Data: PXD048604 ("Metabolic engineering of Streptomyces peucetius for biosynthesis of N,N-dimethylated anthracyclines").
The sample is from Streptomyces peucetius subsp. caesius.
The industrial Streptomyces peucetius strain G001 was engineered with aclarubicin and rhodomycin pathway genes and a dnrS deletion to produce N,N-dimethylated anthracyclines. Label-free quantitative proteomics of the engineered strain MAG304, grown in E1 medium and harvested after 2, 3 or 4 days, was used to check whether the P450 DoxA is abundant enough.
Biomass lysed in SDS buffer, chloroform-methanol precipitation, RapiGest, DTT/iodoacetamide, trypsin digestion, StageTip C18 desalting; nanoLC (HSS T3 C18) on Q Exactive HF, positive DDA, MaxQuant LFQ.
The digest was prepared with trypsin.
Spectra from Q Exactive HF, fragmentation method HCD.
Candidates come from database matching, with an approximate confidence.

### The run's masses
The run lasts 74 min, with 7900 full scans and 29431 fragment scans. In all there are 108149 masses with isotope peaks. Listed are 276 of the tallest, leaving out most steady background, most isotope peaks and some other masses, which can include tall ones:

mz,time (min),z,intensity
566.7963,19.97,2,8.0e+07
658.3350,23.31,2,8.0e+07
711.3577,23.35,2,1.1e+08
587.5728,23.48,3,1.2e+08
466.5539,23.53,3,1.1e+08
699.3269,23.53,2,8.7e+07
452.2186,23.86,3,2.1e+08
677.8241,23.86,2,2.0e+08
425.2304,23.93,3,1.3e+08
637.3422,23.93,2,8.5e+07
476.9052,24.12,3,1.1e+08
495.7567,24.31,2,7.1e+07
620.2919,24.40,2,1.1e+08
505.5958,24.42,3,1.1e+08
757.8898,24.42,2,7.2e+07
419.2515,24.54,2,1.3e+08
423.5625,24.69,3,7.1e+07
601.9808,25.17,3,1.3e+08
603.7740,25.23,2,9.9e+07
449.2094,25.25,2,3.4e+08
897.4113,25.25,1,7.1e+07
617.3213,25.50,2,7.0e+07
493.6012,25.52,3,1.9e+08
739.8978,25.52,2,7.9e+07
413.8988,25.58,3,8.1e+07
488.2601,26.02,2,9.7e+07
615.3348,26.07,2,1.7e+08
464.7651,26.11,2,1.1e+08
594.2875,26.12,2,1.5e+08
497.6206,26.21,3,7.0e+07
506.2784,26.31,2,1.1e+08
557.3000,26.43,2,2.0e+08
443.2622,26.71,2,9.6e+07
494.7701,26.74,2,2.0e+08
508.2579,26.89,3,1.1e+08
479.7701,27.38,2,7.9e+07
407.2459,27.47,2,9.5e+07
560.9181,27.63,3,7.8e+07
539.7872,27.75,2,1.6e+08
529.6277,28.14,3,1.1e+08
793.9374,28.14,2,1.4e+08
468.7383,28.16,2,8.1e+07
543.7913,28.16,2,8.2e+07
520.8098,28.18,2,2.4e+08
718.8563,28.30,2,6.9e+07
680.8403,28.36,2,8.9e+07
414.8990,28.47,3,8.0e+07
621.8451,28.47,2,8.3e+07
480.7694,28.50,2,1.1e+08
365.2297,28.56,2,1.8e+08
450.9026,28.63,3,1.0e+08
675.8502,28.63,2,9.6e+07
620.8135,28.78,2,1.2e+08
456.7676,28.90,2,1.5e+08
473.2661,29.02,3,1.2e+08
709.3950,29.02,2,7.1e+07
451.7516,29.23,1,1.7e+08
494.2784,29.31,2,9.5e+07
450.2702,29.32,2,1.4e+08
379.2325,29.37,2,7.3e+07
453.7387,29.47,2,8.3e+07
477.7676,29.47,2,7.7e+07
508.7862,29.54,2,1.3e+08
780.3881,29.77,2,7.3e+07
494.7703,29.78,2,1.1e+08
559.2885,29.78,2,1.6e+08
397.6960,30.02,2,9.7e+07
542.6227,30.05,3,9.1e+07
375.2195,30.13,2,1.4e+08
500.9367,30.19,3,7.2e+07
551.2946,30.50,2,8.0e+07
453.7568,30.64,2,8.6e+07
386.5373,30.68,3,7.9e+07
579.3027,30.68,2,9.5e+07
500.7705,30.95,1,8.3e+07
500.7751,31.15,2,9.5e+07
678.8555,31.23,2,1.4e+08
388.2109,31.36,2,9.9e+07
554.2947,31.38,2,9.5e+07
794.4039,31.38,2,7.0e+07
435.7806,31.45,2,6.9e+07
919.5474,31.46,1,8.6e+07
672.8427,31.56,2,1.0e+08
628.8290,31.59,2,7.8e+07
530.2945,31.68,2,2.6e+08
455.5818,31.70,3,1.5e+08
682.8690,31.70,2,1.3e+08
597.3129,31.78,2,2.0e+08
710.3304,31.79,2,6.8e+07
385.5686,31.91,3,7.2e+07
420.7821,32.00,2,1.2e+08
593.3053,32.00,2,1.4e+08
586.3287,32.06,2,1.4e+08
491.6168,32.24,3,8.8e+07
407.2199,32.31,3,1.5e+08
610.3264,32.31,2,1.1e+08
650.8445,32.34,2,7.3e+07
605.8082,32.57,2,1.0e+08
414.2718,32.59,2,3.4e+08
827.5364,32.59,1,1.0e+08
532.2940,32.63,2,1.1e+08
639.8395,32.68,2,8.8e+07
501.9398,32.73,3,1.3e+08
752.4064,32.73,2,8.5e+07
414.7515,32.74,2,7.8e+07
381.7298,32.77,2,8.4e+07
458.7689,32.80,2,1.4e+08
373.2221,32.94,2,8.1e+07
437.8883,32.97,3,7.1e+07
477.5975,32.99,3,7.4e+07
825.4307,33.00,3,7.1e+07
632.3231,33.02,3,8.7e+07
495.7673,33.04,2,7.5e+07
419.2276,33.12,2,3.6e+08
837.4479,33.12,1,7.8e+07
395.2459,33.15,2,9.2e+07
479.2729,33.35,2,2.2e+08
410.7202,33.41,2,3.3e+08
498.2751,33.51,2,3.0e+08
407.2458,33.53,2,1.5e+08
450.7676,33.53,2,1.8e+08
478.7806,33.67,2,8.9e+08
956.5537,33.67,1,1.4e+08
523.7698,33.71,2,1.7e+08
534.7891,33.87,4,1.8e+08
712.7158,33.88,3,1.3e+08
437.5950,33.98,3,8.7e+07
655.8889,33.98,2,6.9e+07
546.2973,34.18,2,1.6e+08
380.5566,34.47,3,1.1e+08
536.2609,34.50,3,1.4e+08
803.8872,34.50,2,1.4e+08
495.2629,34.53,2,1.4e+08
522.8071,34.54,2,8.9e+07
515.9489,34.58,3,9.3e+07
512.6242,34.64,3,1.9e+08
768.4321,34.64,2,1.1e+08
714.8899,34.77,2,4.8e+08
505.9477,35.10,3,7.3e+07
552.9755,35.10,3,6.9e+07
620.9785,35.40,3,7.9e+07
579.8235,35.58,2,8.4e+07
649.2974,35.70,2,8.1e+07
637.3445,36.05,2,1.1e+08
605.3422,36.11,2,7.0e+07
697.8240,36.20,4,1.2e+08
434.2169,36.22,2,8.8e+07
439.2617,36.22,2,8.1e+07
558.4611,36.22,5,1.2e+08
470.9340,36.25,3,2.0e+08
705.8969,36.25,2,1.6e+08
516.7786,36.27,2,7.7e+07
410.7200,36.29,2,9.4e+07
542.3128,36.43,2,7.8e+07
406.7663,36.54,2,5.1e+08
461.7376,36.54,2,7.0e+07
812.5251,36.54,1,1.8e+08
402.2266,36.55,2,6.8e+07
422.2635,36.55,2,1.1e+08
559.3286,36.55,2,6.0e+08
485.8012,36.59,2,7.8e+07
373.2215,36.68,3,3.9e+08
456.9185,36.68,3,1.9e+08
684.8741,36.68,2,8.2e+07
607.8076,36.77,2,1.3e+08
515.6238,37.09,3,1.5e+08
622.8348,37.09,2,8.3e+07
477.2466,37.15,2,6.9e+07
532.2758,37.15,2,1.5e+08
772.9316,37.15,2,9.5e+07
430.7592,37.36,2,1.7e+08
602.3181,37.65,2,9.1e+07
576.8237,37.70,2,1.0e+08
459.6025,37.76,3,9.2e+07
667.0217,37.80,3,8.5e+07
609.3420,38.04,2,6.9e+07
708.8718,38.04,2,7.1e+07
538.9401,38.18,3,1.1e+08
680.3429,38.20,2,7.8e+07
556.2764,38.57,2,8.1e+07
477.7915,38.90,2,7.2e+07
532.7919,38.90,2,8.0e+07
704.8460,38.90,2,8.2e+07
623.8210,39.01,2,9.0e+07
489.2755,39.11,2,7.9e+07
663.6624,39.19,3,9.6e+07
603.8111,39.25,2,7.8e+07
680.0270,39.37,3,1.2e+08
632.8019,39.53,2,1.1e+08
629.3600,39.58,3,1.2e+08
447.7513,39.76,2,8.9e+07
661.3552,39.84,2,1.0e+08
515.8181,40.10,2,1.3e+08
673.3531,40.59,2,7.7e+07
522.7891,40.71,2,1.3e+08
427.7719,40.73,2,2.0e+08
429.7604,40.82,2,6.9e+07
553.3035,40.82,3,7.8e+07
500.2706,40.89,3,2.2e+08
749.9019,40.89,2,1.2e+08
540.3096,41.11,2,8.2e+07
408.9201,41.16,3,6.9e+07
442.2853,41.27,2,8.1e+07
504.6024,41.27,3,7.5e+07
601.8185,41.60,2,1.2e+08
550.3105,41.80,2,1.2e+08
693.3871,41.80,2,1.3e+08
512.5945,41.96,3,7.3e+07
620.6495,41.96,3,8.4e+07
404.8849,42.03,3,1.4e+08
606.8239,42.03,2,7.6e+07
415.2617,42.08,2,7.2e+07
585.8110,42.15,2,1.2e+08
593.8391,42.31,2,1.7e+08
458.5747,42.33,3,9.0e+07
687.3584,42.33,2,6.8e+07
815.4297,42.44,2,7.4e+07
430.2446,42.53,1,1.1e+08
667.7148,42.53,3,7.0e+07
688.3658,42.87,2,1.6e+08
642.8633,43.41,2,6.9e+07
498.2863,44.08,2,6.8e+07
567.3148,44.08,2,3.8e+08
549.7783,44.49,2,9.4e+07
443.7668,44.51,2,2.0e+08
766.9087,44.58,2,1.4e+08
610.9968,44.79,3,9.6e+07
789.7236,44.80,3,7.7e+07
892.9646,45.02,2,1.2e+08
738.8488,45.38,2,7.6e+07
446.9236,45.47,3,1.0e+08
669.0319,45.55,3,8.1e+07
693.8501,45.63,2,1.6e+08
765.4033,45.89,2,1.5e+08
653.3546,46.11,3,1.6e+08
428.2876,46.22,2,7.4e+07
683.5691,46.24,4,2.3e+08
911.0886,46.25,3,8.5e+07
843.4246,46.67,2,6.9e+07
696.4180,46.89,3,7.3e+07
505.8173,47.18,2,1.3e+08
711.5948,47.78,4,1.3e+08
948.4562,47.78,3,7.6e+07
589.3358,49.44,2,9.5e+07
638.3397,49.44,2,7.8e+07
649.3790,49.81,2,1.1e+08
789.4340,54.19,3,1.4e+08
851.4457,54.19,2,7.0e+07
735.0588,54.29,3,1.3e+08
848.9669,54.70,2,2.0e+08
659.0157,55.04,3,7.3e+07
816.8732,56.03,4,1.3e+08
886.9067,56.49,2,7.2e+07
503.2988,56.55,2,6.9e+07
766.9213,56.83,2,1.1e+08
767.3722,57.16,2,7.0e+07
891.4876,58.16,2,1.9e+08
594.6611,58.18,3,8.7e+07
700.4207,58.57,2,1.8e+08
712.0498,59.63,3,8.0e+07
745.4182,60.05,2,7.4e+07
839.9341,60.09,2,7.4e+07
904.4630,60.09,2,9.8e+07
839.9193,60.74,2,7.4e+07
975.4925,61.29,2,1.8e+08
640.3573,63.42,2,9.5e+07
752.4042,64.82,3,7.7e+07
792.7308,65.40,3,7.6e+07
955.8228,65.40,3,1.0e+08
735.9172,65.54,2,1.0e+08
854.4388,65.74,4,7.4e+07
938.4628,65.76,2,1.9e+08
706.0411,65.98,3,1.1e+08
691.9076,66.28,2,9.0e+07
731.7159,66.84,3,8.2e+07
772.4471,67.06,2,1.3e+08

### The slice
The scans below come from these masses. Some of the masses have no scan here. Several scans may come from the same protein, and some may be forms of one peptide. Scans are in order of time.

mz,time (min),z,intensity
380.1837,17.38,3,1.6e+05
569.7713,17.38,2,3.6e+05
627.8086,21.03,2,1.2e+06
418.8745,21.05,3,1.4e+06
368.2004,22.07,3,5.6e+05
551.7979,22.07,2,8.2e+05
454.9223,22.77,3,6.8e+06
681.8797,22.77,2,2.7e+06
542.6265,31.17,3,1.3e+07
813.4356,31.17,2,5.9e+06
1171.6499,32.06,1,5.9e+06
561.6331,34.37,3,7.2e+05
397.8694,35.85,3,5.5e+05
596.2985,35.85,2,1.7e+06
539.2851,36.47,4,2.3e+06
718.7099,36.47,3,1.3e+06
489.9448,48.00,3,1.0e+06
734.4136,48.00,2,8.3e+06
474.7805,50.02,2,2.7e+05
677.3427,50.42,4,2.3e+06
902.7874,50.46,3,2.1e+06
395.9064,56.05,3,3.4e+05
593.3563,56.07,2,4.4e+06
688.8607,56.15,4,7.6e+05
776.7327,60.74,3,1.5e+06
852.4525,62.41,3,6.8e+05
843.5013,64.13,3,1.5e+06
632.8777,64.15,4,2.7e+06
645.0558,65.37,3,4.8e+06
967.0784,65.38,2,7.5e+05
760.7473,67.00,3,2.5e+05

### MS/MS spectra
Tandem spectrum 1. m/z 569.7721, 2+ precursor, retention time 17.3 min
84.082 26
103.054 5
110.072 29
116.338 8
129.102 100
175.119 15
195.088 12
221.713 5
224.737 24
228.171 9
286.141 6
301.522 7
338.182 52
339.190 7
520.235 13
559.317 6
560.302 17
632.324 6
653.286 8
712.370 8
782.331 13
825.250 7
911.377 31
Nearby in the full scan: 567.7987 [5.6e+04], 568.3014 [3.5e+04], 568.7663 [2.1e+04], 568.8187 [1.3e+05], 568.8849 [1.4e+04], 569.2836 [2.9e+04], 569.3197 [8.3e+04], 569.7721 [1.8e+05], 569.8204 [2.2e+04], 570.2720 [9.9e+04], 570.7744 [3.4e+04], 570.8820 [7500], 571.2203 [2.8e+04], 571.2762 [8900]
Fragment ions:
- immonium K-NH3, 84.082
- y1, 175.119
- b2, 228.171
- y2, 338.182
- y8(2+), 520.235
- y5, 653.286
- y6, 782.331
- y7, 911.377
Top hit: VKEEAEDYR (confidence 0.99)
Source protein: Aspartyl/glutamyl-tRNA(Asn/Gln) amidotransferase subunit B (gatB, A0ABY6ICH0)

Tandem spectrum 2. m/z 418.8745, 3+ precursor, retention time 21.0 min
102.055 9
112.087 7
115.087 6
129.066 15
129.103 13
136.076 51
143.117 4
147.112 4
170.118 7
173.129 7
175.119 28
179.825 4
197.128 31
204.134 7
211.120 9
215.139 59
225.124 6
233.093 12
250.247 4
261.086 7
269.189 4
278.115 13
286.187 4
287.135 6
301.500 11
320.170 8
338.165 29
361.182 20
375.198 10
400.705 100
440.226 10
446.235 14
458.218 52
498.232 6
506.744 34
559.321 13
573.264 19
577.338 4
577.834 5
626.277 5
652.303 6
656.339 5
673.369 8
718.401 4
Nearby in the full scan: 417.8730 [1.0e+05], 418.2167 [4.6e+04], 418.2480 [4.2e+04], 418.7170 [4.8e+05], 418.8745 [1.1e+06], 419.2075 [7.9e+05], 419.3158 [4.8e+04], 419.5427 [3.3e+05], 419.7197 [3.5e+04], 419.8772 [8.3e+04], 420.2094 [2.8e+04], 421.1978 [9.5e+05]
Fragment ions:
- a1, 102.055
- immonium R-NH3, 112.087
- y1, 175.119
- a2, 215.139
- b2-H2O, 225.124
- y5(2+), 287.135
- y9(3+), 338.165
- y3, 361.182
- y7(2+), 400.705
- int PDAR, 440.226
- y8(2+), 458.218
- y9-NH3(2+), 498.232
- y9(2+), 506.744
- y5, 573.264
- int PDARPD, 652.303
Top hit: EIPDARPDGER (confidence 0.99)

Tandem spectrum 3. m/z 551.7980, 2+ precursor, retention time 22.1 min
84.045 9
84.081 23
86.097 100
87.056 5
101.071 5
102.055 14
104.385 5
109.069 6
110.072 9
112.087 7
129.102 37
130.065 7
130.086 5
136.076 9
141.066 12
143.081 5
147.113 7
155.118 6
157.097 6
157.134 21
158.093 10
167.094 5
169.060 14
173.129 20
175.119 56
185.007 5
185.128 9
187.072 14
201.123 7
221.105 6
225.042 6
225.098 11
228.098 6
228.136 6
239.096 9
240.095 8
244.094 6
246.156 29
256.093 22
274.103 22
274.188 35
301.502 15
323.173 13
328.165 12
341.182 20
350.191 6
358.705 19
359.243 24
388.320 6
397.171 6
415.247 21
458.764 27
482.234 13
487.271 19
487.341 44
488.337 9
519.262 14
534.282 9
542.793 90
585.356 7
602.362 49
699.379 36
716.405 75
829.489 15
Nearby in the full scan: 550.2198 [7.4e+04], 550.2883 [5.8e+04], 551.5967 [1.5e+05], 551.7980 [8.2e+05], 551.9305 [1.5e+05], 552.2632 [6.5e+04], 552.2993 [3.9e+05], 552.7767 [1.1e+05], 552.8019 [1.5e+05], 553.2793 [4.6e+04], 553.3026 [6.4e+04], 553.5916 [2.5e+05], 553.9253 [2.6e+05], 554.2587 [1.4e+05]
Fragment ions:
- immonium E-H2O, 84.045
- immonium K-NH3, 84.081
- immonium L/I, 86.097
- immonium N, 87.056
- a1, 102.055
- immonium R-NH3, 112.087
- int LA-CO, 157.134
- y1-NH3, 158.093
- b2-H2O, 169.060
- int SL-CO, 173.129
- y1, 175.119
- int LA, 185.128
- b2, 187.072
- int SL, 201.123
- int LN, 228.136
- y2, 246.156
- b3-H2O, 256.093
- b3, 274.103
- y6-NH3(2+), 350.191
- y6(2+), 358.705
- y3, 359.243
- y7(2+), 415.247
- y8(2+), 458.764
- y9(2+), 487.271
- y4, 487.341
- precursor-H2O(2+), 542.793
- y5, 602.362
- y6-NH3, 699.379
- y6, 716.405
- y7, 829.489
Top hit: EGSLNDKLAR (confidence 0.99)
Source protein: Aspartyl/glutamyl-tRNA(Asn/Gln) amidotransferase subunit B (gatB, A0ABY6ICH0)

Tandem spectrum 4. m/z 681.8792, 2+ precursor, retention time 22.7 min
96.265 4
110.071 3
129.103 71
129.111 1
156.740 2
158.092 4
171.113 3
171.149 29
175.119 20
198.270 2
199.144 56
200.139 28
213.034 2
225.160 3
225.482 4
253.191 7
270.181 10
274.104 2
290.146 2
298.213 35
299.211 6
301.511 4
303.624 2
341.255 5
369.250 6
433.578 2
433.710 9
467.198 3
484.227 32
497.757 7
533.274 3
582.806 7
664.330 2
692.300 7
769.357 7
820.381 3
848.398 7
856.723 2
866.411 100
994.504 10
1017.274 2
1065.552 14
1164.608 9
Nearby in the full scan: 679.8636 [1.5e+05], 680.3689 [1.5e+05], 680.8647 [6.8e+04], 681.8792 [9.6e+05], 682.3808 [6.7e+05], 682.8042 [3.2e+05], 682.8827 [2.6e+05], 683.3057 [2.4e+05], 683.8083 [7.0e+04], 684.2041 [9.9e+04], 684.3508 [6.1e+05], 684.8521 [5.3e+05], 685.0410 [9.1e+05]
Fragment ions:
- immonium H, 110.071
- y1-NH3, 158.092
- int VA, 171.113
- a2, 171.149
- y1, 175.119
- b2, 199.144
- int AK, 200.139
- int VVA, 270.181
- y2, 290.146
- b3, 298.213
- a4, 341.255
- b4, 369.250
- y8(2+), 433.710
- y4-NH3, 467.198
- y4, 484.227
- y9(2+), 497.757
- y10(2+), 533.274
- y11(2+), 582.806
- y7, 769.357
- y8-H2O, 848.398
- y8, 866.411
- y9, 994.504
- y10, 1065.552
- y11, 1164.608
Top hit: VVVAKPGLDGHDR (confidence 0.99)
Source protein: Cobalamin B12-binding domain-containing protein (OGH68_22315, A0ABY6IA90)

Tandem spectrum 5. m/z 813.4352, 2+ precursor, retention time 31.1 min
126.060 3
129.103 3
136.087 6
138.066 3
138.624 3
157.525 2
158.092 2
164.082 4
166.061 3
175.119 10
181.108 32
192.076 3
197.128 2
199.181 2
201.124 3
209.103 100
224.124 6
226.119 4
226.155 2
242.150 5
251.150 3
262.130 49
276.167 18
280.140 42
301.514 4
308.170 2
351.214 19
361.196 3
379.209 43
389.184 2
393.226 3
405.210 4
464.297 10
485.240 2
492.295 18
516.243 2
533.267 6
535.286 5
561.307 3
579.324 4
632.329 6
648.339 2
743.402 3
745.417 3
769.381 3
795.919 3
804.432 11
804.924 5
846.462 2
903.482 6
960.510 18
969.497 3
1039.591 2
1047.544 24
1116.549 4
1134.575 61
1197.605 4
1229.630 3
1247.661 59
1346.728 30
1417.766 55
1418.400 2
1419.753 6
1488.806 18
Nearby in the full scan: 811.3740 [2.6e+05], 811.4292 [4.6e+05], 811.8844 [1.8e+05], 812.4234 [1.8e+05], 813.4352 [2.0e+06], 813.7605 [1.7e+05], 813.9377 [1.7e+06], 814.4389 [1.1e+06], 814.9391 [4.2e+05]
Fragment ions:
- y1-NH3, 158.092
- y1, 175.119
- a2, 181.108
- int LS, 201.124
- b2, 209.103
- int AAV, 242.150
- b3-H2O, 262.130
- y2, 276.167
- b3, 280.140
- a4, 351.214
- b4-H2O, 361.196
- b4, 379.209
- y3, 405.210
- a5, 464.297
- b5, 492.295
- y4-NH3, 516.243
- y4, 533.267
- b6, 579.324
- y6, 745.417
- precursor-H2O(2+), 804.432
- precursor-NH3(2+), 804.924
- y7, 846.462
- y8, 903.482
- y9, 960.510
- y10, 1047.544
- y11, 1134.575
- y12, 1247.661
- y13, 1346.728
- y14, 1417.766
- y15, 1488.806
Top hit: HAAVLSSGGTIVQETR (confidence 0.99)
Source protein: Aspartyl/glutamyl-tRNA(Asn/Gln) amidotransferase subunit B (gatB, A0ABY6ICH0)

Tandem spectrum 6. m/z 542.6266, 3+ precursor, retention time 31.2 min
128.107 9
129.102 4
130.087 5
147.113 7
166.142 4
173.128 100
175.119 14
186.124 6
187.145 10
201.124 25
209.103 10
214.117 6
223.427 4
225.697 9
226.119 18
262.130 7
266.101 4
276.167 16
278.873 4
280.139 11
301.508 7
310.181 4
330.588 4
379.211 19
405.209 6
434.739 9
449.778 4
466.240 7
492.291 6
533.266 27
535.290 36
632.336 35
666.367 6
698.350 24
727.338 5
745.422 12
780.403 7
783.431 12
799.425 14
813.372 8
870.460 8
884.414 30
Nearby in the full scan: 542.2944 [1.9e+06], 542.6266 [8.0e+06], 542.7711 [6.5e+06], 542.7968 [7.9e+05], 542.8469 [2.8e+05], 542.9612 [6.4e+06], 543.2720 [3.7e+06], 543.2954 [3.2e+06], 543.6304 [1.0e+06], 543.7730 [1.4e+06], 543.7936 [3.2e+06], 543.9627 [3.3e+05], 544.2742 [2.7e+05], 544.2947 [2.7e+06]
Same neutral mass as scan 5, in a different charge state and at about the same time. Recurring here: that scan's b3, b4, b5, y1, y2, y3, y4 and y6.
Fragment ions:
- y1, 175.119
- b2, 209.103
- b3-H2O, 262.130
- y2, 276.167
- b3, 280.139
- b4, 379.211
- y3, 405.209
- b5, 492.291
- y4, 533.266
- y5, 632.336
- b7, 666.367
- y6, 745.422
- b9, 780.403
Top hit: HAAVLSSGGTIVQETR (confidence 0.99)
Source protein: Aspartyl/glutamyl-tRNA(Asn/Gln) amidotransferase subunit B (gatB, A0ABY6ICH0)

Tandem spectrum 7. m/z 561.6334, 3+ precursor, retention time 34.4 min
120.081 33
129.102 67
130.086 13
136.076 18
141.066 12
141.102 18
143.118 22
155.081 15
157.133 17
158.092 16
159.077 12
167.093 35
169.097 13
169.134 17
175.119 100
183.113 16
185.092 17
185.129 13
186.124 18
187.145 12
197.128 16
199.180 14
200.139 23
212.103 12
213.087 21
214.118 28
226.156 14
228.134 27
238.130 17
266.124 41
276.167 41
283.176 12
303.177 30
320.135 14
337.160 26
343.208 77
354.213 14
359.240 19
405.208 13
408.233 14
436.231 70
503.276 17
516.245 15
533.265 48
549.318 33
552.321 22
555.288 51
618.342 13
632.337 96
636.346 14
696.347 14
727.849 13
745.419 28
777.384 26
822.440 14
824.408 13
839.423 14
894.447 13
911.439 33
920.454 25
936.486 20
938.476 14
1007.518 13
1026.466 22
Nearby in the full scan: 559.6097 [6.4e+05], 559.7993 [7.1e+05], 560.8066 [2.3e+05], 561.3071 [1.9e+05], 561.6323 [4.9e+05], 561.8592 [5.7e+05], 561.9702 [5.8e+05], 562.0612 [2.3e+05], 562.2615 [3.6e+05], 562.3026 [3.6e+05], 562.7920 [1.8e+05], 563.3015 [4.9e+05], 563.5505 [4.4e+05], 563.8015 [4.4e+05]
Fragment ions:
- int GT-H2O, 141.066
- y1-NH3, 158.092
- int GT, 159.077
- a1, 167.093
- y1, 175.119
- int VQ-CO, 200.139
- int VQ, 228.134
- a2, 238.130
- b2, 266.124
- y2, 276.167
- b3, 337.160
- y3, 405.208
- a4, 408.233
- b4, 436.231
- y4-NH3, 516.245
- y4, 533.265
- b5, 549.318
- b6-H2O, 618.342
- y5, 632.337
- b6, 636.346
- y6, 745.419
- b10-H2O, 920.454
- b10, 938.476
Top hit: [Carbamidomethyl]-HAAVLSSGGTIVQETR (confidence 0.50); or H[Carbamidomethyl]AAVLSSGGTIVQETR (confidence 0.25); or anything else (confidence 0.25)
Localization is not certain.
Source protein: Aspartyl/glutamyl-tRNA(Asn/Gln) amidotransferase subunit B (gatB, A0ABY6ICH0), if the peptide is right

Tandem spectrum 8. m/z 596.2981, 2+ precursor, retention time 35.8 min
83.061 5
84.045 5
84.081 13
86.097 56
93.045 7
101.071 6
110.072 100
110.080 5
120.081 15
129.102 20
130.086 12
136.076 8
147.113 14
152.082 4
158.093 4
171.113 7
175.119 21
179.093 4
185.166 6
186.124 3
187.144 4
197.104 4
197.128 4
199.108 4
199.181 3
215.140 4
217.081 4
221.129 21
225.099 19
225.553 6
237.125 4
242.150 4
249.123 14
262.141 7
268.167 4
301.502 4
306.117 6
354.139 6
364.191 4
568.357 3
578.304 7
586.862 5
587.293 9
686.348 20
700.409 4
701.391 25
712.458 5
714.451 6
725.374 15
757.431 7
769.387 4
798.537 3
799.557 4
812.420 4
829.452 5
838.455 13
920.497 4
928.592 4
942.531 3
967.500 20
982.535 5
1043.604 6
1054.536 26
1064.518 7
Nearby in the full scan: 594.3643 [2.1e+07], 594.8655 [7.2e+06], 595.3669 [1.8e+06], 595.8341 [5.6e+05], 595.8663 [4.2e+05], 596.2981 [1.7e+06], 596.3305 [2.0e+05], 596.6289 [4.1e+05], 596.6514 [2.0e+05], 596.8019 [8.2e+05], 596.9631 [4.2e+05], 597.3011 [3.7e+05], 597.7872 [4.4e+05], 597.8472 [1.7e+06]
Fragment ions:
- immonium E-H2O, 84.045
- immonium L/I, 86.097
- immonium H, 110.072
- immonium F, 120.081
- y1-NH3, 158.093
- y1, 175.119
- a2, 197.104
- int SE, 217.081
- b2, 225.099
- b3, 354.139
- y5, 578.304
- precursor-H2O(2+), 587.293
- y6, 725.374
- y7, 838.455
- y8, 967.500
- y9, 1054.536
Top hit: HSEIFFNAAR (confidence 0.99)

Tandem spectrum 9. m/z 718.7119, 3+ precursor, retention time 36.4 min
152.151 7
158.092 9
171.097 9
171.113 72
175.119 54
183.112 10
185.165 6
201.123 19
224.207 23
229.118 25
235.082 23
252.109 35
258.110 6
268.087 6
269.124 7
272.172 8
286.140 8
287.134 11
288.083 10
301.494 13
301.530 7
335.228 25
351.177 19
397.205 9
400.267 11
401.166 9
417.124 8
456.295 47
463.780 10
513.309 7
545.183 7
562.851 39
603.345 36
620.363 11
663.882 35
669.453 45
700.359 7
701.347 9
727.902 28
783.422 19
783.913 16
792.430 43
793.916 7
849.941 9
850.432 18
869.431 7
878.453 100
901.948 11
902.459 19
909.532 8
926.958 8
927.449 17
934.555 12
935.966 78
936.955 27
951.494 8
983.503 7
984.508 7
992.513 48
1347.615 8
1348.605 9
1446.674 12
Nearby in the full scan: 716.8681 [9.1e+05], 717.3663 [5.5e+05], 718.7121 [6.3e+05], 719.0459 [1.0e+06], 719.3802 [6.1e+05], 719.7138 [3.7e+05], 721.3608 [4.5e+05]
Fragment ions:
- y1-NH3, 158.092
- b2, 171.113
- y1, 175.119
- int LD-CO, 201.123
- int LD, 229.118
- int EQ, 258.110
- y2, 272.172
- int LDG, 286.140
- int DGD, 288.083
- y5(2+), 335.228
- y3, 400.267
- int LDGD, 401.166
- int DGDE, 417.124
- y8(2+), 463.780
- y9(2+), 513.309
- y10(2+), 562.851
- y11(2+), 620.363
- y12(2+), 663.882
- y5, 669.453
- y13(2+), 727.902
- y14-H2O(2+), 783.422
- y14-NH3(2+), 783.913
- y14(2+), 792.430
- y15(2+), 849.941
- y16(2+), 878.453
- y8-NH3, 909.532
- y17-H2O(2+), 926.958
- y17-NH3(2+), 927.449
- y17(2+), 935.966
- y18-H2O(2+), 983.503
- y18(2+), 992.513
Top hit: AVLDGDEQSDVVAADLRKPR (confidence 0.99)

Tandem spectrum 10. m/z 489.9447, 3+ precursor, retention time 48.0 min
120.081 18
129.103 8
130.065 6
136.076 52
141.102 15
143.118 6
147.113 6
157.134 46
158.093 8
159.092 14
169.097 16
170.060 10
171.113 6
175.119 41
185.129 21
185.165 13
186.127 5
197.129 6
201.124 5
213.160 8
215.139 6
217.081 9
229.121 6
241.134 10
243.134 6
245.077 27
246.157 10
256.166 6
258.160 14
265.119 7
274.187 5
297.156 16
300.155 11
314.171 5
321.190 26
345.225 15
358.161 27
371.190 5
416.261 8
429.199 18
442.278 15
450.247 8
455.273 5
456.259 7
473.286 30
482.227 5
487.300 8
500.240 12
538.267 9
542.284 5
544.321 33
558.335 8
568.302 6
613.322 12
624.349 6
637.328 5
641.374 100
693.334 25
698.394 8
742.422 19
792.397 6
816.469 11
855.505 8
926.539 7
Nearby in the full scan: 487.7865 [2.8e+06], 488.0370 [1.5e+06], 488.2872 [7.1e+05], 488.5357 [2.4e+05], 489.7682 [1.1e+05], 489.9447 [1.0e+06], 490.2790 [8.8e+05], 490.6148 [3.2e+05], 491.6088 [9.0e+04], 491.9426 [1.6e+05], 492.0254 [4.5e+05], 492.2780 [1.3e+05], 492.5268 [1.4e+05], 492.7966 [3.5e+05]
Fragment ions:
- int PA-CO, 141.102
- int VA-CO, 143.118
- a2, 157.134
- y1-NH3, 158.093
- int PA, 169.097
- int VA, 171.113
- y1, 175.119
- b2, 185.129
- int IT-H2O, 197.129
- int LD-CO, 201.124
- int IT, 215.139
- int DE-CO, 217.081
- int LD, 229.121
- int EL, 243.134
- int DE, 245.077
- y2, 246.157
- int PAQ, 297.156
- b3, 300.155
- int ELA, 314.171
- y6(2+), 321.190
- y3, 345.225
- int LDE, 358.161
- b4, 429.199
- y4-H2O, 455.273
- y4-NH3, 456.259
- y4, 473.286
- b5, 542.284
- y5, 544.321
- b6, 613.322
- y6-NH3, 624.349
- y6, 641.374
- y7, 742.422
- y8, 855.505
- y9, 926.539
Top hit: ALDELAITPAQVAR (confidence 0.99)
Source protein: Aspartyl/glutamyl-tRNA(Asn/Gln) amidotransferase subunit B (gatB, A0ABY6ICH0)

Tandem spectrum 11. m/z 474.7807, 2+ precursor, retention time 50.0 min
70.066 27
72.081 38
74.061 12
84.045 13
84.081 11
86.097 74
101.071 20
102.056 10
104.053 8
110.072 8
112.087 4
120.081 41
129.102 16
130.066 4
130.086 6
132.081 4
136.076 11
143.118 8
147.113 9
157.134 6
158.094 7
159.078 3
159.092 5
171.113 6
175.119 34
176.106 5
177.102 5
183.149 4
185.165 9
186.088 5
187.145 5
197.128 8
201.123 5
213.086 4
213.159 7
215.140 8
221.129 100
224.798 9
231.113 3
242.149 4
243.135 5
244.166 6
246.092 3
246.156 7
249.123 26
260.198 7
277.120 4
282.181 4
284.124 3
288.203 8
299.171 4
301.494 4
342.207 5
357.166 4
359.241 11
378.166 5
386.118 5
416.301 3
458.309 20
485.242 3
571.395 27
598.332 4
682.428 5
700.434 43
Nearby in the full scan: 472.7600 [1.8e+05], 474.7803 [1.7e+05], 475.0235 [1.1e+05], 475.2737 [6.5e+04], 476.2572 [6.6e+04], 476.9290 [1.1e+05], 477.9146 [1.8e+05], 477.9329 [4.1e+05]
Fragment ions:
- immonium V, 72.081
- a1, 74.061
- immonium E-H2O, 84.045
- immonium L/I, 86.097
- immonium E, 102.056
- immonium R-NH3, 112.087
- immonium F, 120.081
- y1-NH3, 158.094
- y1, 175.119
- int LV-CO, 185.165
- int LV, 213.159
- int EL-CO, 215.140
- a2, 221.129
- b2-H2O, 231.113
- int EL, 243.135
- y2, 246.156
- b2, 249.123
- int FE, 277.120
- y3, 359.241
- b3, 378.166
- y4, 458.309
- y5, 571.395
- y6-H2O, 682.428
- y6, 700.434
Top hit: TFELVLAR (confidence 0.99)

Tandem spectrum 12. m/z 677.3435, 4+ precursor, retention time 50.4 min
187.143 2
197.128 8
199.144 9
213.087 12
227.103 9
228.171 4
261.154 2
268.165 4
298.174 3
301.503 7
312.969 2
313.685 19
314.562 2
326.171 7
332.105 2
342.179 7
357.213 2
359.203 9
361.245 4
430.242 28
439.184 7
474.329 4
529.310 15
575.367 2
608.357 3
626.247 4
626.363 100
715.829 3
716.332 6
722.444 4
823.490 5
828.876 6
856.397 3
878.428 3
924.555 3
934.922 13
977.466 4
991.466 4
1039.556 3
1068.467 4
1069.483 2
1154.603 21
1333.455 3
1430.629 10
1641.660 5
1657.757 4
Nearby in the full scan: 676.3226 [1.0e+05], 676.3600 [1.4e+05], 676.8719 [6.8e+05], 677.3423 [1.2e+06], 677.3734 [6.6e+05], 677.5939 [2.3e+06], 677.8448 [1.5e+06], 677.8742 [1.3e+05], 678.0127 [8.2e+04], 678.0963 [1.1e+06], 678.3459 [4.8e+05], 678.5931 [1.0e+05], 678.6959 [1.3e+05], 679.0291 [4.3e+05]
Fragment ions:
- int VP, 197.128
- int PD, 213.087
- int PE, 227.103
- b2, 228.171
- int PVA, 268.165
- y6(2+), 313.685
- int PDL, 326.171
- y3-NH3, 342.179
- b3, 357.213
- y3, 359.203
- y4, 430.242
- int PEPD, 439.184
- y5, 529.310
- y6-H2O, 608.357
- y6, 626.363
- b11(2+), 715.829
- b13(2+), 828.876
- b15(2+), 934.922
- b16(2+), 991.466
Top hit: VKEEAEDYRYFPEPDLVPVAPSR (confidence 0.90)
Source protein: Aspartyl/glutamyl-tRNA(Asn/Gln) amidotransferase subunit B (gatB, A0ABY6ICH0)
Probable second peptide in the scan: VVDDTTFTITLK/2 at m/z 676.87, with b2 199.144, y3 361.245, y4 474.329, y6 722.444, y7 823.490, y10 1154.603

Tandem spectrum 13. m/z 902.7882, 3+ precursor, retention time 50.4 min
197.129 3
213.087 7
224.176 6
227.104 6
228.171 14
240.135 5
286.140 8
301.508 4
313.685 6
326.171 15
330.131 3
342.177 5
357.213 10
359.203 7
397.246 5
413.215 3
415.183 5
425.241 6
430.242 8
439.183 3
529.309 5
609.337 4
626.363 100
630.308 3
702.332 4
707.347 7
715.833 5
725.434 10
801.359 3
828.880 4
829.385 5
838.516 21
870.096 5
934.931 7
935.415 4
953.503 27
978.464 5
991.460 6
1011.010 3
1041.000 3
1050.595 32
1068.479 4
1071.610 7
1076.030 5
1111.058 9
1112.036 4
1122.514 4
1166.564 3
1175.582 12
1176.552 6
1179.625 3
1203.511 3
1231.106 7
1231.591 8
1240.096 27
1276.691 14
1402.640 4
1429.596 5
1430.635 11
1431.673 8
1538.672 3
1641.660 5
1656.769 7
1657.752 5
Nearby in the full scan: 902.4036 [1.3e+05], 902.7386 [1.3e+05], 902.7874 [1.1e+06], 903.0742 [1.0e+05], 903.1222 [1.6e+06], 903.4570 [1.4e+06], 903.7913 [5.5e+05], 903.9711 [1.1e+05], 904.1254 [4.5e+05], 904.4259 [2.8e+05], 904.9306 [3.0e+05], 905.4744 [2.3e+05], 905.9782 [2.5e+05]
The same neutral mass as scan 12, at another charge and at about the same time. Shared peaks include that scan's b13(2+), b15(2+), b16(2+), y3, y4, y5, y6 and y6(2+).
Fragment ions:
- int VP, 197.129
- int PD, 213.087
- int PE, 227.104
- b2, 228.171
- y6(2+), 313.685
- int PDL, 326.171
- int EEA, 330.131
- y3-NH3, 342.177
- b3, 357.213
- y3, 359.203
- y4-NH3, 413.215
- int PDLV, 425.241
- y4, 430.242
- int PEPD, 439.183
- y5, 529.309
- y6-NH3, 609.337
- y6, 626.363
- int YRYF, 630.308
- b11(2+), 715.833
- y7, 725.434
- b7, 801.359
- b13(2+), 828.880
- b13(2+) M+1, 829.385
- y8, 838.516
- b15(2+), 934.931
- y16(2+), 953.503
- b16(2+), 991.460
- y17(2+), 1011.010
- b17(2+), 1041.000
- y10, 1050.595
- y19(2+), 1111.058
- y20-H2O(2+), 1166.564
- y20(2+), 1175.582
- y11, 1179.625
- y21-NH3(2+), 1231.591
- y21(2+), 1240.096
- y12, 1276.691
- b13, 1656.769
Top hit: VKEEAEDYRYFPEPDLVPVAPSR (confidence 0.99)
Source protein: Aspartyl/glutamyl-tRNA(Asn/Gln) amidotransferase subunit B (gatB, A0ABY6ICH0)

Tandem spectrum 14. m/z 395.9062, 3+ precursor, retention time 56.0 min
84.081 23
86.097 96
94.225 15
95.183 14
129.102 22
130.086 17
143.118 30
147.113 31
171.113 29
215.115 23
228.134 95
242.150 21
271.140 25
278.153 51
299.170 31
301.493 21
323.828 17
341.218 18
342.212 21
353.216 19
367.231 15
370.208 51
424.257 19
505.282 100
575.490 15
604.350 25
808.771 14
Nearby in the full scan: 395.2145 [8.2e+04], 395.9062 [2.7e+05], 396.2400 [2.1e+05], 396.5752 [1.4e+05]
Fragment ions:
- immonium K-NH3, 84.081
- immonium L/I, 86.097
- y1-H2O, 129.102
- y1-NH3, 130.086
- a2, 143.118
- y1, 147.113
- b2, 171.113
- int AVG, 228.134
- b3, 242.150
- y2, 278.153
- int AAVG, 299.170
- b4, 341.218
- y5, 505.282
- y6, 604.350
Top hit: VAAVGALVGAVMK (confidence 0.99)
Source protein: Aspartyl/glutamyl-tRNA(Asn/Gln) amidotransferase subunit B (gatB, A0ABY6ICH0)

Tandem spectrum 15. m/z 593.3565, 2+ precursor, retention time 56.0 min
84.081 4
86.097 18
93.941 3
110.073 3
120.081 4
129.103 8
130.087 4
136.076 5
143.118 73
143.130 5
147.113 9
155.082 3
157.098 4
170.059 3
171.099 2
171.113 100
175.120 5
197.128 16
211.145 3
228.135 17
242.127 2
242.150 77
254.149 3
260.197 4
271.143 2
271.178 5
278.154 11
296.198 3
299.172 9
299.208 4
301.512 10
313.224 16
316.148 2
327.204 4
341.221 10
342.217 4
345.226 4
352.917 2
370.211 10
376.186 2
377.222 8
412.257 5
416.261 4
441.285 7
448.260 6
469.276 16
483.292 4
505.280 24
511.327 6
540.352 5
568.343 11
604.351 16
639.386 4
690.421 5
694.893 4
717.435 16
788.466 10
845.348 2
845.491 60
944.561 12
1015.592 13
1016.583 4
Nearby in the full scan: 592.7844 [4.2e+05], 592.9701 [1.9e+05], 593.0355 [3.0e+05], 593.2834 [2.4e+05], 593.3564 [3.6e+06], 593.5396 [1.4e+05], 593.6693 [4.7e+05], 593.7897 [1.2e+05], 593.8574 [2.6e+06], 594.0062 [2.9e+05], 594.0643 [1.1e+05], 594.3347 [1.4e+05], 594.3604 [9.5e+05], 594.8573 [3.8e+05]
The same neutral mass as scan 14, in a different charge state and at about the same time. Shared peaks include scan 14's b2, b3, b4, y1, y2, y5 and y6.
Fragment ions:
- immonium K-NH3, 84.081
- immonium L/I, 86.097
- y1-H2O, 129.103
- y1-NH3, 130.087
- a2, 143.118
- y1, 147.113
- int VG, 157.098
- b2, 171.113
- int AVG, 228.135
- b3, 242.150
- y2, 278.154
- int AAVG, 299.172
- a4, 313.224
- int VGAV, 327.204
- b4, 341.221
- y3, 377.222
- a6, 441.285
- y4, 448.260
- b6, 469.276
- y5, 505.280
- y6, 604.351
- y7, 717.435
- y8, 788.466
- y9, 845.491
- y10, 944.561
- y11, 1015.592
Top hit: VAAVGALVGAVMK (confidence 0.99)
Source protein: Aspartyl/glutamyl-tRNA(Asn/Gln) amidotransferase subunit B (gatB, A0ABY6ICH0)

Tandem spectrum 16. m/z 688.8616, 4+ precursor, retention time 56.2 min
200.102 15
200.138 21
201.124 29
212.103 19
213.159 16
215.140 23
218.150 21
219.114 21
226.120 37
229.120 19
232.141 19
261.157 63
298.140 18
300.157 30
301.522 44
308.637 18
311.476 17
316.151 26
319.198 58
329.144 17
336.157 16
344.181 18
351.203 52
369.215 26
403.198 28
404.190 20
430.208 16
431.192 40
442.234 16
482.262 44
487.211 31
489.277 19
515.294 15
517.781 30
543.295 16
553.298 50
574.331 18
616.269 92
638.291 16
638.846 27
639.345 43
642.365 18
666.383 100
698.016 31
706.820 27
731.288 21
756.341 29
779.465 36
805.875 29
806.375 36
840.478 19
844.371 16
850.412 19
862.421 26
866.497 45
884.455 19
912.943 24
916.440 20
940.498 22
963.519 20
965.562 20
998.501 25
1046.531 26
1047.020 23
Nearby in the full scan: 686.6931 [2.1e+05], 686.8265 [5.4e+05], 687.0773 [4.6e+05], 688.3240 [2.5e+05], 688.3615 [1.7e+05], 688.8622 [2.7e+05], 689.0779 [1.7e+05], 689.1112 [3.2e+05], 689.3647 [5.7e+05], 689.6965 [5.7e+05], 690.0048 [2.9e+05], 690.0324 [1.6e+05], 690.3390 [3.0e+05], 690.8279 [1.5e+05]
Fragment ions:
- b2-H2O, 212.103
- y3, 261.157
- int PGLT, 369.215
- b4-H2O, 430.208
- b4-NH3, 431.192
- b5-H2O, 543.295
- y13(2+), 638.291
- b6-H2O, 642.365
- y21(3+), 698.016
- y14(2+), 706.820
- y15(2+), 756.341
- y16(2+), 805.875
- y16(2+) M+1, 806.375
- y17(2+), 862.421
- y18(2+), 912.943
- y21(2+), 1046.531
Top hit: QTAFLVPGLTIVVHDERGQAGEGDGGK with an M+1 precursor (confidence 0.90)

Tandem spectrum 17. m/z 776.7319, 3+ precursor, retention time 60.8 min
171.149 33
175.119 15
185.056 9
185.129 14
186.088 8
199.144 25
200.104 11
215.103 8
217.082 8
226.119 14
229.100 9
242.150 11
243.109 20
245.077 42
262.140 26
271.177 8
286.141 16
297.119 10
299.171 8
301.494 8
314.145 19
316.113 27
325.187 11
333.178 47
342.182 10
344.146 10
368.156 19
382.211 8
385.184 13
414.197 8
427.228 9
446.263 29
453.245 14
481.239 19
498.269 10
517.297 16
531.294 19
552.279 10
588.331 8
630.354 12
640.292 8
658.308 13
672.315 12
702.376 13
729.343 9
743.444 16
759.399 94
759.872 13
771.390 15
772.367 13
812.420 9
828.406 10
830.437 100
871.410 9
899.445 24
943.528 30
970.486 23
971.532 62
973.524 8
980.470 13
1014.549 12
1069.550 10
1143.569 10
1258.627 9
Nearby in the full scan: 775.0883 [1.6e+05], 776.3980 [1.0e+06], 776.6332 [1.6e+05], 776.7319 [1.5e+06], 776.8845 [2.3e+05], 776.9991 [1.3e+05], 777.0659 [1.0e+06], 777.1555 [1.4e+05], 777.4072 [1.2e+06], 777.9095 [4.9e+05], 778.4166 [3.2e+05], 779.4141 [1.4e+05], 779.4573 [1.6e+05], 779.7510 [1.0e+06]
Fragment ions:
- a2, 171.149
- int AL, 185.129
- int NA, 186.088
- b2, 199.144
- int GAA, 200.104
- int VD, 215.103
- int DE-CO, 217.082
- int GAL, 242.150
- int AGN, 243.109
- int DE, 245.077
- y2, 262.140
- int AVD, 286.141
- int GALG, 299.171
- int AGNA, 314.145
- int DEA, 316.113
- y3, 333.178
- int VDE, 344.146
- y4, 446.263
- y5, 517.297
- y6, 588.331
- b7-H2O, 640.292
- b7, 658.308
- y7, 702.376
- y8, 759.399
- b8, 771.390
- y9-H2O, 812.420
- b9, 828.406
- y9, 830.437
- b10, 899.445
- y10, 943.528
- b11, 970.486
- y11, 1014.549
- b12, 1069.550
- y13, 1258.627
Top hit: VVSDEGALGAAVDEAIAGNAAIADK with an M+1 precursor (confidence 0.99)
Source protein: Aspartyl/glutamyl-tRNA(Asn/Gln) amidotransferase subunit B (gatB, A0ABY6ICH0)

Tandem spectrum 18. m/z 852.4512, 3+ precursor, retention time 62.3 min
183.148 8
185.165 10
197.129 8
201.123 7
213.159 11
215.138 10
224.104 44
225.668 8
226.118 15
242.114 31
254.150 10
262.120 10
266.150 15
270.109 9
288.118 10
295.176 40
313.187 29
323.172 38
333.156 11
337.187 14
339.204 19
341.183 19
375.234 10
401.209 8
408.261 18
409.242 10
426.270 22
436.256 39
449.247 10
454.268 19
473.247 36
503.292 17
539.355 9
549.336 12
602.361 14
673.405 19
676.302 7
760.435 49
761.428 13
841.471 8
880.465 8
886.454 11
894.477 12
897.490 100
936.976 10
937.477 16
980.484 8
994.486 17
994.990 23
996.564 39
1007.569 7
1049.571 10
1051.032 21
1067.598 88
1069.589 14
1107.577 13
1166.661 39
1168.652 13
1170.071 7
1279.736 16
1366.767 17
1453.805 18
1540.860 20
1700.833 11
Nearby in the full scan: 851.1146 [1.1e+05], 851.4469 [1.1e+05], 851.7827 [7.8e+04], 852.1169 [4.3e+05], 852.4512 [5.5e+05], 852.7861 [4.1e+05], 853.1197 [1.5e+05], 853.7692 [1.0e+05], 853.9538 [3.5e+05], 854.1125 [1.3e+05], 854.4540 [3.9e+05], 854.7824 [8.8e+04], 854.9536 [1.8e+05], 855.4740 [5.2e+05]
Fragment ions:
- int VL-CO, 185.165
- int SL, 201.123
- int VL, 213.159
- b3-H2O, 224.104
- b3, 242.114
- int DTA-H2O, 270.109
- int DTA, 288.118
- a4, 313.187
- b4-H2O, 323.172
- b4, 341.183
- y3, 375.234
- a5, 426.270
- b5-H2O, 436.256
- y8(2+), 449.247
- b5, 454.268
- y4, 503.292
- b6-H2O, 549.336
- y5, 602.361
- y6, 673.405
- y7, 760.435
- y8-NH3, 880.465
- y17(2+), 886.454
- y8, 897.490
- y18(2+), 936.976
- y18(2+) M+1, 937.477
- y19(2+), 994.486
- y19(2+) M+1, 994.990
- y9, 996.564
- y10-H2O, 1049.571
- y20(2+), 1051.032
- y10, 1067.598
- y21(2+), 1107.577
- y11, 1166.661
- y12, 1279.736
- y13, 1366.767
- y14, 1453.805
- y15, 1540.860
Top hit: GPSVLIDTAC[Carbamidomethyl]SSSLVAVHSAVQSLR with an M+1 precursor (confidence 0.99)

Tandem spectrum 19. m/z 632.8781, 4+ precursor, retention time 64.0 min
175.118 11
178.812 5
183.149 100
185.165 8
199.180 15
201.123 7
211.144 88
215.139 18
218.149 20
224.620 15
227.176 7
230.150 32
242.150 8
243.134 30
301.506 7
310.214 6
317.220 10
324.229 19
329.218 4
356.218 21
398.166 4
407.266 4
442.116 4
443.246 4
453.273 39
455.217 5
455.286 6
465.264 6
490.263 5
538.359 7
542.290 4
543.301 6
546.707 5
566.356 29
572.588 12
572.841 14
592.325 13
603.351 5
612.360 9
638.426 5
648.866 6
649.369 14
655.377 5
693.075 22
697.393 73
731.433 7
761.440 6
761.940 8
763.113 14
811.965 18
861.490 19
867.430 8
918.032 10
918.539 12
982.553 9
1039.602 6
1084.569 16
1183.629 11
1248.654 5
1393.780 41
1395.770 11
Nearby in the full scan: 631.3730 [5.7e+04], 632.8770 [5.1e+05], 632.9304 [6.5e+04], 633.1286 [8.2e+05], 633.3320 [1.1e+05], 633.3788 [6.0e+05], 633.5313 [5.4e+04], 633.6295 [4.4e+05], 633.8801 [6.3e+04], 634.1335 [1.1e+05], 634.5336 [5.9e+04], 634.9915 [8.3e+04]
Fragment ions:
- y2-NH3, 201.123
- y2, 218.149
- b3, 242.150
- int PIV, 310.214
- y3, 317.220
- int IPL, 324.229
- int VTK, 329.218
- int LIE, 356.218
- int EIVT, 443.246
- int PLIE, 453.273
- int IEIV, 455.286
- y14(3+), 465.264
- int PLIEI, 566.356
- y22(4+), 572.588
- y22(4+) M+1, 572.841
- y12(2+), 592.325
- y18(3+), 612.360
- y13(2+), 648.866
- y19(3+), 655.377
- y20(3+), 693.075
- y14(2+), 697.393
- y15(2+), 761.440
- y15(2+) M+1, 761.940
- y22(3+), 763.113
- y16(2+), 811.965
- y17(2+), 861.490
- y18(2+), 918.032
- y18(2+) M+1, 918.539
- y19(2+), 982.553
- y11, 1084.569
- y12, 1183.629
- y14, 1393.780
Top hit: AGIPLIEIVTKPIVGAGERAPEVAK (confidence 0.99)
Source protein: Aspartyl/glutamyl-tRNA(Asn/Gln) amidotransferase subunit B (gatB, A0ABY6ICH0)

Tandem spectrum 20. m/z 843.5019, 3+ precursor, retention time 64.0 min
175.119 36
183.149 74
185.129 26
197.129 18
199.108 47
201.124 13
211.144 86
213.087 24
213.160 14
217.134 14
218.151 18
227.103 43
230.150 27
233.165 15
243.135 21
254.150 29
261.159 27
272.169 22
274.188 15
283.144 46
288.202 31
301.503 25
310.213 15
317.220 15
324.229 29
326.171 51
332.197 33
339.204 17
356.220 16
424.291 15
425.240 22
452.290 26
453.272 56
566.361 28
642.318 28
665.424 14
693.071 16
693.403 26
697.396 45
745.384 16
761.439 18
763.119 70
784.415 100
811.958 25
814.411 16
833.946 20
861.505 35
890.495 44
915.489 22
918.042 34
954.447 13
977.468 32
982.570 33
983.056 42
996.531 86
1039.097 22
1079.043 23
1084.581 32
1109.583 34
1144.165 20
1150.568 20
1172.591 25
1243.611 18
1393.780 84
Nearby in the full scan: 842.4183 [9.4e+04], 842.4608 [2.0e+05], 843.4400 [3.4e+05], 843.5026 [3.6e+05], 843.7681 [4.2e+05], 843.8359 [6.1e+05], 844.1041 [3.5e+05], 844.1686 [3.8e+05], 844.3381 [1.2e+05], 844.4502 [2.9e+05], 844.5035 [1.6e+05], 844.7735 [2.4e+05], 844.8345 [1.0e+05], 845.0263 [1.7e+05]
Same neutral mass as scan 19, in a different charge state and at about the same time. Recurring here: that scan's y14, y14(2+), y15(2+), y16(2+), y17(2+), y18(2+), y19(2+) and y22(3+).
Fragment ions:
- y2-NH3, 201.124
- y2, 218.151
- int PIV, 310.213
- y3, 317.220
- int IPL, 324.229
- int PEV, 326.171
- b4, 339.204
- int LIE, 356.220
- a5, 424.291
- b5, 452.290
- int PLIE, 453.272
- int PLIEI, 566.361
- int PLIEIV, 665.424
- y14(2+), 697.396
- y15(2+), 761.439
- y22(3+), 763.119
- y16(2+), 811.958
- y17(2+), 861.505
- y18(2+), 918.042
- y19(2+), 982.570
- y20(2+), 1039.097
- y11, 1084.581
- y22(2+), 1144.165
- y14, 1393.780
Top hit: AGIPLIEIVTKPIVGAGERAPEVAK (confidence 0.99)
Source protein: Aspartyl/glutamyl-tRNA(Asn/Gln) amidotransferase subunit B (gatB, A0ABY6ICH0)

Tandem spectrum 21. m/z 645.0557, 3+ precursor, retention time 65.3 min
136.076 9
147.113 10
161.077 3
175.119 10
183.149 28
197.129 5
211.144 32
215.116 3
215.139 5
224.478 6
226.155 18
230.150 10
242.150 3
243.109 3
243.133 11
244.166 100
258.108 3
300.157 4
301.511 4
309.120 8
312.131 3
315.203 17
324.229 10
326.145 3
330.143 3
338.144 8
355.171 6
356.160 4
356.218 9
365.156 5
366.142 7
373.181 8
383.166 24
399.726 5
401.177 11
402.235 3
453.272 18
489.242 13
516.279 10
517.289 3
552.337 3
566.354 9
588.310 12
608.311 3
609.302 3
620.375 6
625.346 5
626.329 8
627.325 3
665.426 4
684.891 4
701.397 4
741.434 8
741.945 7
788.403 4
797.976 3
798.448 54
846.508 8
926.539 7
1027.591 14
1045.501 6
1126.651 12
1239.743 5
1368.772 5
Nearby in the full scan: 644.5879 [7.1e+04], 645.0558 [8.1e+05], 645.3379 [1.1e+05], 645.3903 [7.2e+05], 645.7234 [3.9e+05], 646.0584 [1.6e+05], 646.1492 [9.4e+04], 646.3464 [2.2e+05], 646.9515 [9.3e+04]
Relative to scan 19, this peptide measures about 595.34 Da lighter. Shared peaks include scan 19's b3. Shifted by that mass, divided by the ion's charge: that scan's y11 to 489.242 (y5 here), y14 to 798.448 (y8 here), y14(2+) to 399.726 (y8(2+) here), y18(2+) to 620.375 (y12(2+) here), y19(2+) to 684.891 (y13(2+) here).
Fragment ions:
- y1, 175.119
- b3, 242.150
- int AGE, 258.108
- int IPL, 324.229
- int LIE, 356.218
- y8(2+), 399.726
- int PLIE, 453.272
- y5, 489.242
- int PLIEI, 566.354
- y6, 588.310
- y12(2+), 620.375
- int PLIEIV, 665.426
- y13(2+), 684.891
- y7, 701.397
- y14(2+), 741.434
- y15(2+), 797.976
- y8, 798.448
- y16(2+), 846.508
- y9, 926.539
- y10, 1027.591
- y11, 1126.651
- y12, 1239.743
- y13, 1368.772
Top hit: AGIPLIEIVTKPIVGAGER (confidence 0.99)
Source protein: Aspartyl/glutamyl-tRNA(Asn/Gln) amidotransferase subunit B (gatB, A0ABY6ICH0)

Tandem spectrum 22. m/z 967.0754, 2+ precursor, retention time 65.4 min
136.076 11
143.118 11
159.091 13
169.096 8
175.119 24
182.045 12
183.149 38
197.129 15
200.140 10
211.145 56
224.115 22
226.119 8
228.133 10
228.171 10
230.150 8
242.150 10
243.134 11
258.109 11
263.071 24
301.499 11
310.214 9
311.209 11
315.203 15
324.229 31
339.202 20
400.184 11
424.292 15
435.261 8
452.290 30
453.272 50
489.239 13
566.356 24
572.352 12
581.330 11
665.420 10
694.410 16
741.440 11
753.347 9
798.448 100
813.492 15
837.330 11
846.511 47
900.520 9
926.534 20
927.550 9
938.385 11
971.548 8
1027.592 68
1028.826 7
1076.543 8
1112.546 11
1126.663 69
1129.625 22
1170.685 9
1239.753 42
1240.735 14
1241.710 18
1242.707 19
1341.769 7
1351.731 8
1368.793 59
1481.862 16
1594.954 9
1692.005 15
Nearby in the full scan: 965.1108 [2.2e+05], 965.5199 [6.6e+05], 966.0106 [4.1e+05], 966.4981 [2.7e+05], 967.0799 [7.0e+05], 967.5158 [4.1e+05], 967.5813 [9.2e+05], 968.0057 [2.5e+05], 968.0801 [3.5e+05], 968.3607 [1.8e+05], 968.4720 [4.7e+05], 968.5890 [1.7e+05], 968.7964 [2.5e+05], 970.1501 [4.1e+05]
Same neutral mass as scan 21, in a different charge state and at about the same time. Recurring here: that scan's y8, y9, y10, y11, y12, y13, y14(2+) and y16(2+).
Fragment ions:
- y1, 175.119
- int IP-CO, 183.149
- int IP, 211.145
- int VGA, 228.133
- int TK, 230.150
- b3, 242.150
- int IE, 243.134
- int AGE, 258.109
- int PIV, 310.214
- a4, 311.209
- int IPL, 324.229
- b4, 339.202
- a5, 424.292
- b5, 452.290
- int PLIE, 453.272
- y5, 489.239
- int PLIEI, 566.356
- int PLIEIV, 665.420
- b7, 694.410
- y14(2+), 741.440
- y8, 798.448
- y16(2+), 846.511
- y9, 926.534
- y10, 1027.592
- y11, 1126.663
- y12, 1239.753
- y13, 1368.793
- y14, 1481.862
- y15, 1594.954
- y16, 1692.005
Top hit: AGIPLIEIVTKPIVGAGER (confidence 0.99)
Source protein: Aspartyl/glutamyl-tRNA(Asn/Gln) amidotransferase subunit B (gatB, A0ABY6ICH0)

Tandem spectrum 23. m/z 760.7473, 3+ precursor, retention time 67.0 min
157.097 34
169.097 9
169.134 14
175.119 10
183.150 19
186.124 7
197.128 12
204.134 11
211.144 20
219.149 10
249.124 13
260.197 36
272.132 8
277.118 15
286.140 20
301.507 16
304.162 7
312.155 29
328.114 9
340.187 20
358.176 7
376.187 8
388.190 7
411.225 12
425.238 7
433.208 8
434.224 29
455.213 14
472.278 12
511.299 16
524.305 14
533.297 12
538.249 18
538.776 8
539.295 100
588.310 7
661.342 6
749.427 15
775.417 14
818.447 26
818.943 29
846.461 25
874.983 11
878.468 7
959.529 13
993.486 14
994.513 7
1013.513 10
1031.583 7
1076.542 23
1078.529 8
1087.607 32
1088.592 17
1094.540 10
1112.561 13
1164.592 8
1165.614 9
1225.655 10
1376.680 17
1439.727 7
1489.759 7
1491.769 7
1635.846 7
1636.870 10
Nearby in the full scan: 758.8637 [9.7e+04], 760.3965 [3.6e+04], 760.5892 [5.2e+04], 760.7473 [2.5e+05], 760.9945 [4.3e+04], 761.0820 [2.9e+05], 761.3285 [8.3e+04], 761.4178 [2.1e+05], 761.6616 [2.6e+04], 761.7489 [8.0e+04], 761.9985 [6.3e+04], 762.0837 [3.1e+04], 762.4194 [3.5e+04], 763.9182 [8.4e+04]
Fragment ions:
- y2-H2O, 186.124
- y2, 204.134
- b2, 272.132
- int PIE, 340.187
- y4, 434.224
- int PIED, 455.213
- a5, 511.299
- y5, 533.297
- b10-H2O(2+), 538.776
- b5, 539.295
- b11-H2O(2+), 588.310
- b13(2+), 661.342
- b7, 749.427
- y7, 775.417
- y8, 846.461
- b8, 878.468
- y9, 959.529
- b9, 993.486
- b10-H2O, 1076.542
- y11, 1087.607
- b10, 1094.540
Top hit: RDPAVPIEDTVGALAELVTEGK (confidence 0.90)

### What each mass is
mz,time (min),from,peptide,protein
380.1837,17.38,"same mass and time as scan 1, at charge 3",VKEEAEDYR,gatB
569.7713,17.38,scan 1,VKEEAEDYR,gatB
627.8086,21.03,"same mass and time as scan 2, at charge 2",EIPDARPDGER,-
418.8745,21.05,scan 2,EIPDARPDGER,-
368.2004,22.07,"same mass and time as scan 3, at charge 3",EGSLNDKLAR,gatB
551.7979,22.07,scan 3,EGSLNDKLAR,gatB
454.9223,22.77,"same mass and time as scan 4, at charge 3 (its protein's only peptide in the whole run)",VVVAKPGLDGHDR,Cobalamin B12-binding domain-containing protein (A0ABY6IA90) (rests on one peptide)
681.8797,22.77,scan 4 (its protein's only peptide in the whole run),VVVAKPGLDGHDR,Cobalamin B12-binding domain-containing protein (A0ABY6IA90) (rests on one peptide)
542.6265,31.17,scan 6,HAAVLSSGGTIVQETR,gatB
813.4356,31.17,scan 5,HAAVLSSGGTIVQETR,gatB
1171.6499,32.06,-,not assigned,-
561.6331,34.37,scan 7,[Carbamidomethyl]-HAAVLSSGGTIVQETR (only a guess),"gatB, if the peptide is right"
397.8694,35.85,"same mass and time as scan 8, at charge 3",HSEIFFNAAR,-
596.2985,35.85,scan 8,HSEIFFNAAR,-
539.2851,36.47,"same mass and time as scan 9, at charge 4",AVLDGDEQSDVVAADLRKPR,-
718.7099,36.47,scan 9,AVLDGDEQSDVVAADLRKPR,-
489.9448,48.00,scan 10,ALDELAITPAQVAR,gatB
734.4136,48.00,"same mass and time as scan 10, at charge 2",ALDELAITPAQVAR,gatB
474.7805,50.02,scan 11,TFELVLAR,-
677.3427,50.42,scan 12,VKEEAEDYRYFPEPDLVPVAPSR,gatB
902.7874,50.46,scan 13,VKEEAEDYRYFPEPDLVPVAPSR,gatB
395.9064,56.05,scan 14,VAAVGALVGAVMK,gatB
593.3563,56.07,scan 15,VAAVGALVGAVMK,gatB
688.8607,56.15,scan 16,QTAFLVPGLTIVVHDERGQAGEGDGGK with an M+1 precursor,-
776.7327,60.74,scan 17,VVSDEGALGAAVDEAIAGNAAIADK with an M+1 precursor,gatB
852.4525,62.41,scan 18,GPSVLIDTAC[Carbamidomethyl]SSSLVAVHSAVQSLR with an M+1 precursor,-
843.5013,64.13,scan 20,AGIPLIEIVTKPIVGAGERAPEVAK,gatB
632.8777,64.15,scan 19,AGIPLIEIVTKPIVGAGERAPEVAK,gatB
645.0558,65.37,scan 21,AGIPLIEIVTKPIVGAGER,gatB
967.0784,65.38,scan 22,AGIPLIEIVTKPIVGAGER,gatB
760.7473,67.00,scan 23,RDPAVPIEDTVGALAELVTEGK,-

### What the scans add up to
- Scans 1, 3, 5, 6, 10, 12, 13, 14, 15, 17, 19, 20, 21 and 22: 9 peptides of Aspartyl/glutamyl-tRNA(Asn/Gln) amidotransferase subunit B (gatB, A0ABY6ICH0). These scans cover residues 167-191, 258-273, 287-309, 384-397, 404-413, 437-461 and 467-479 of its 503 residues. Scan 7 may belong here too.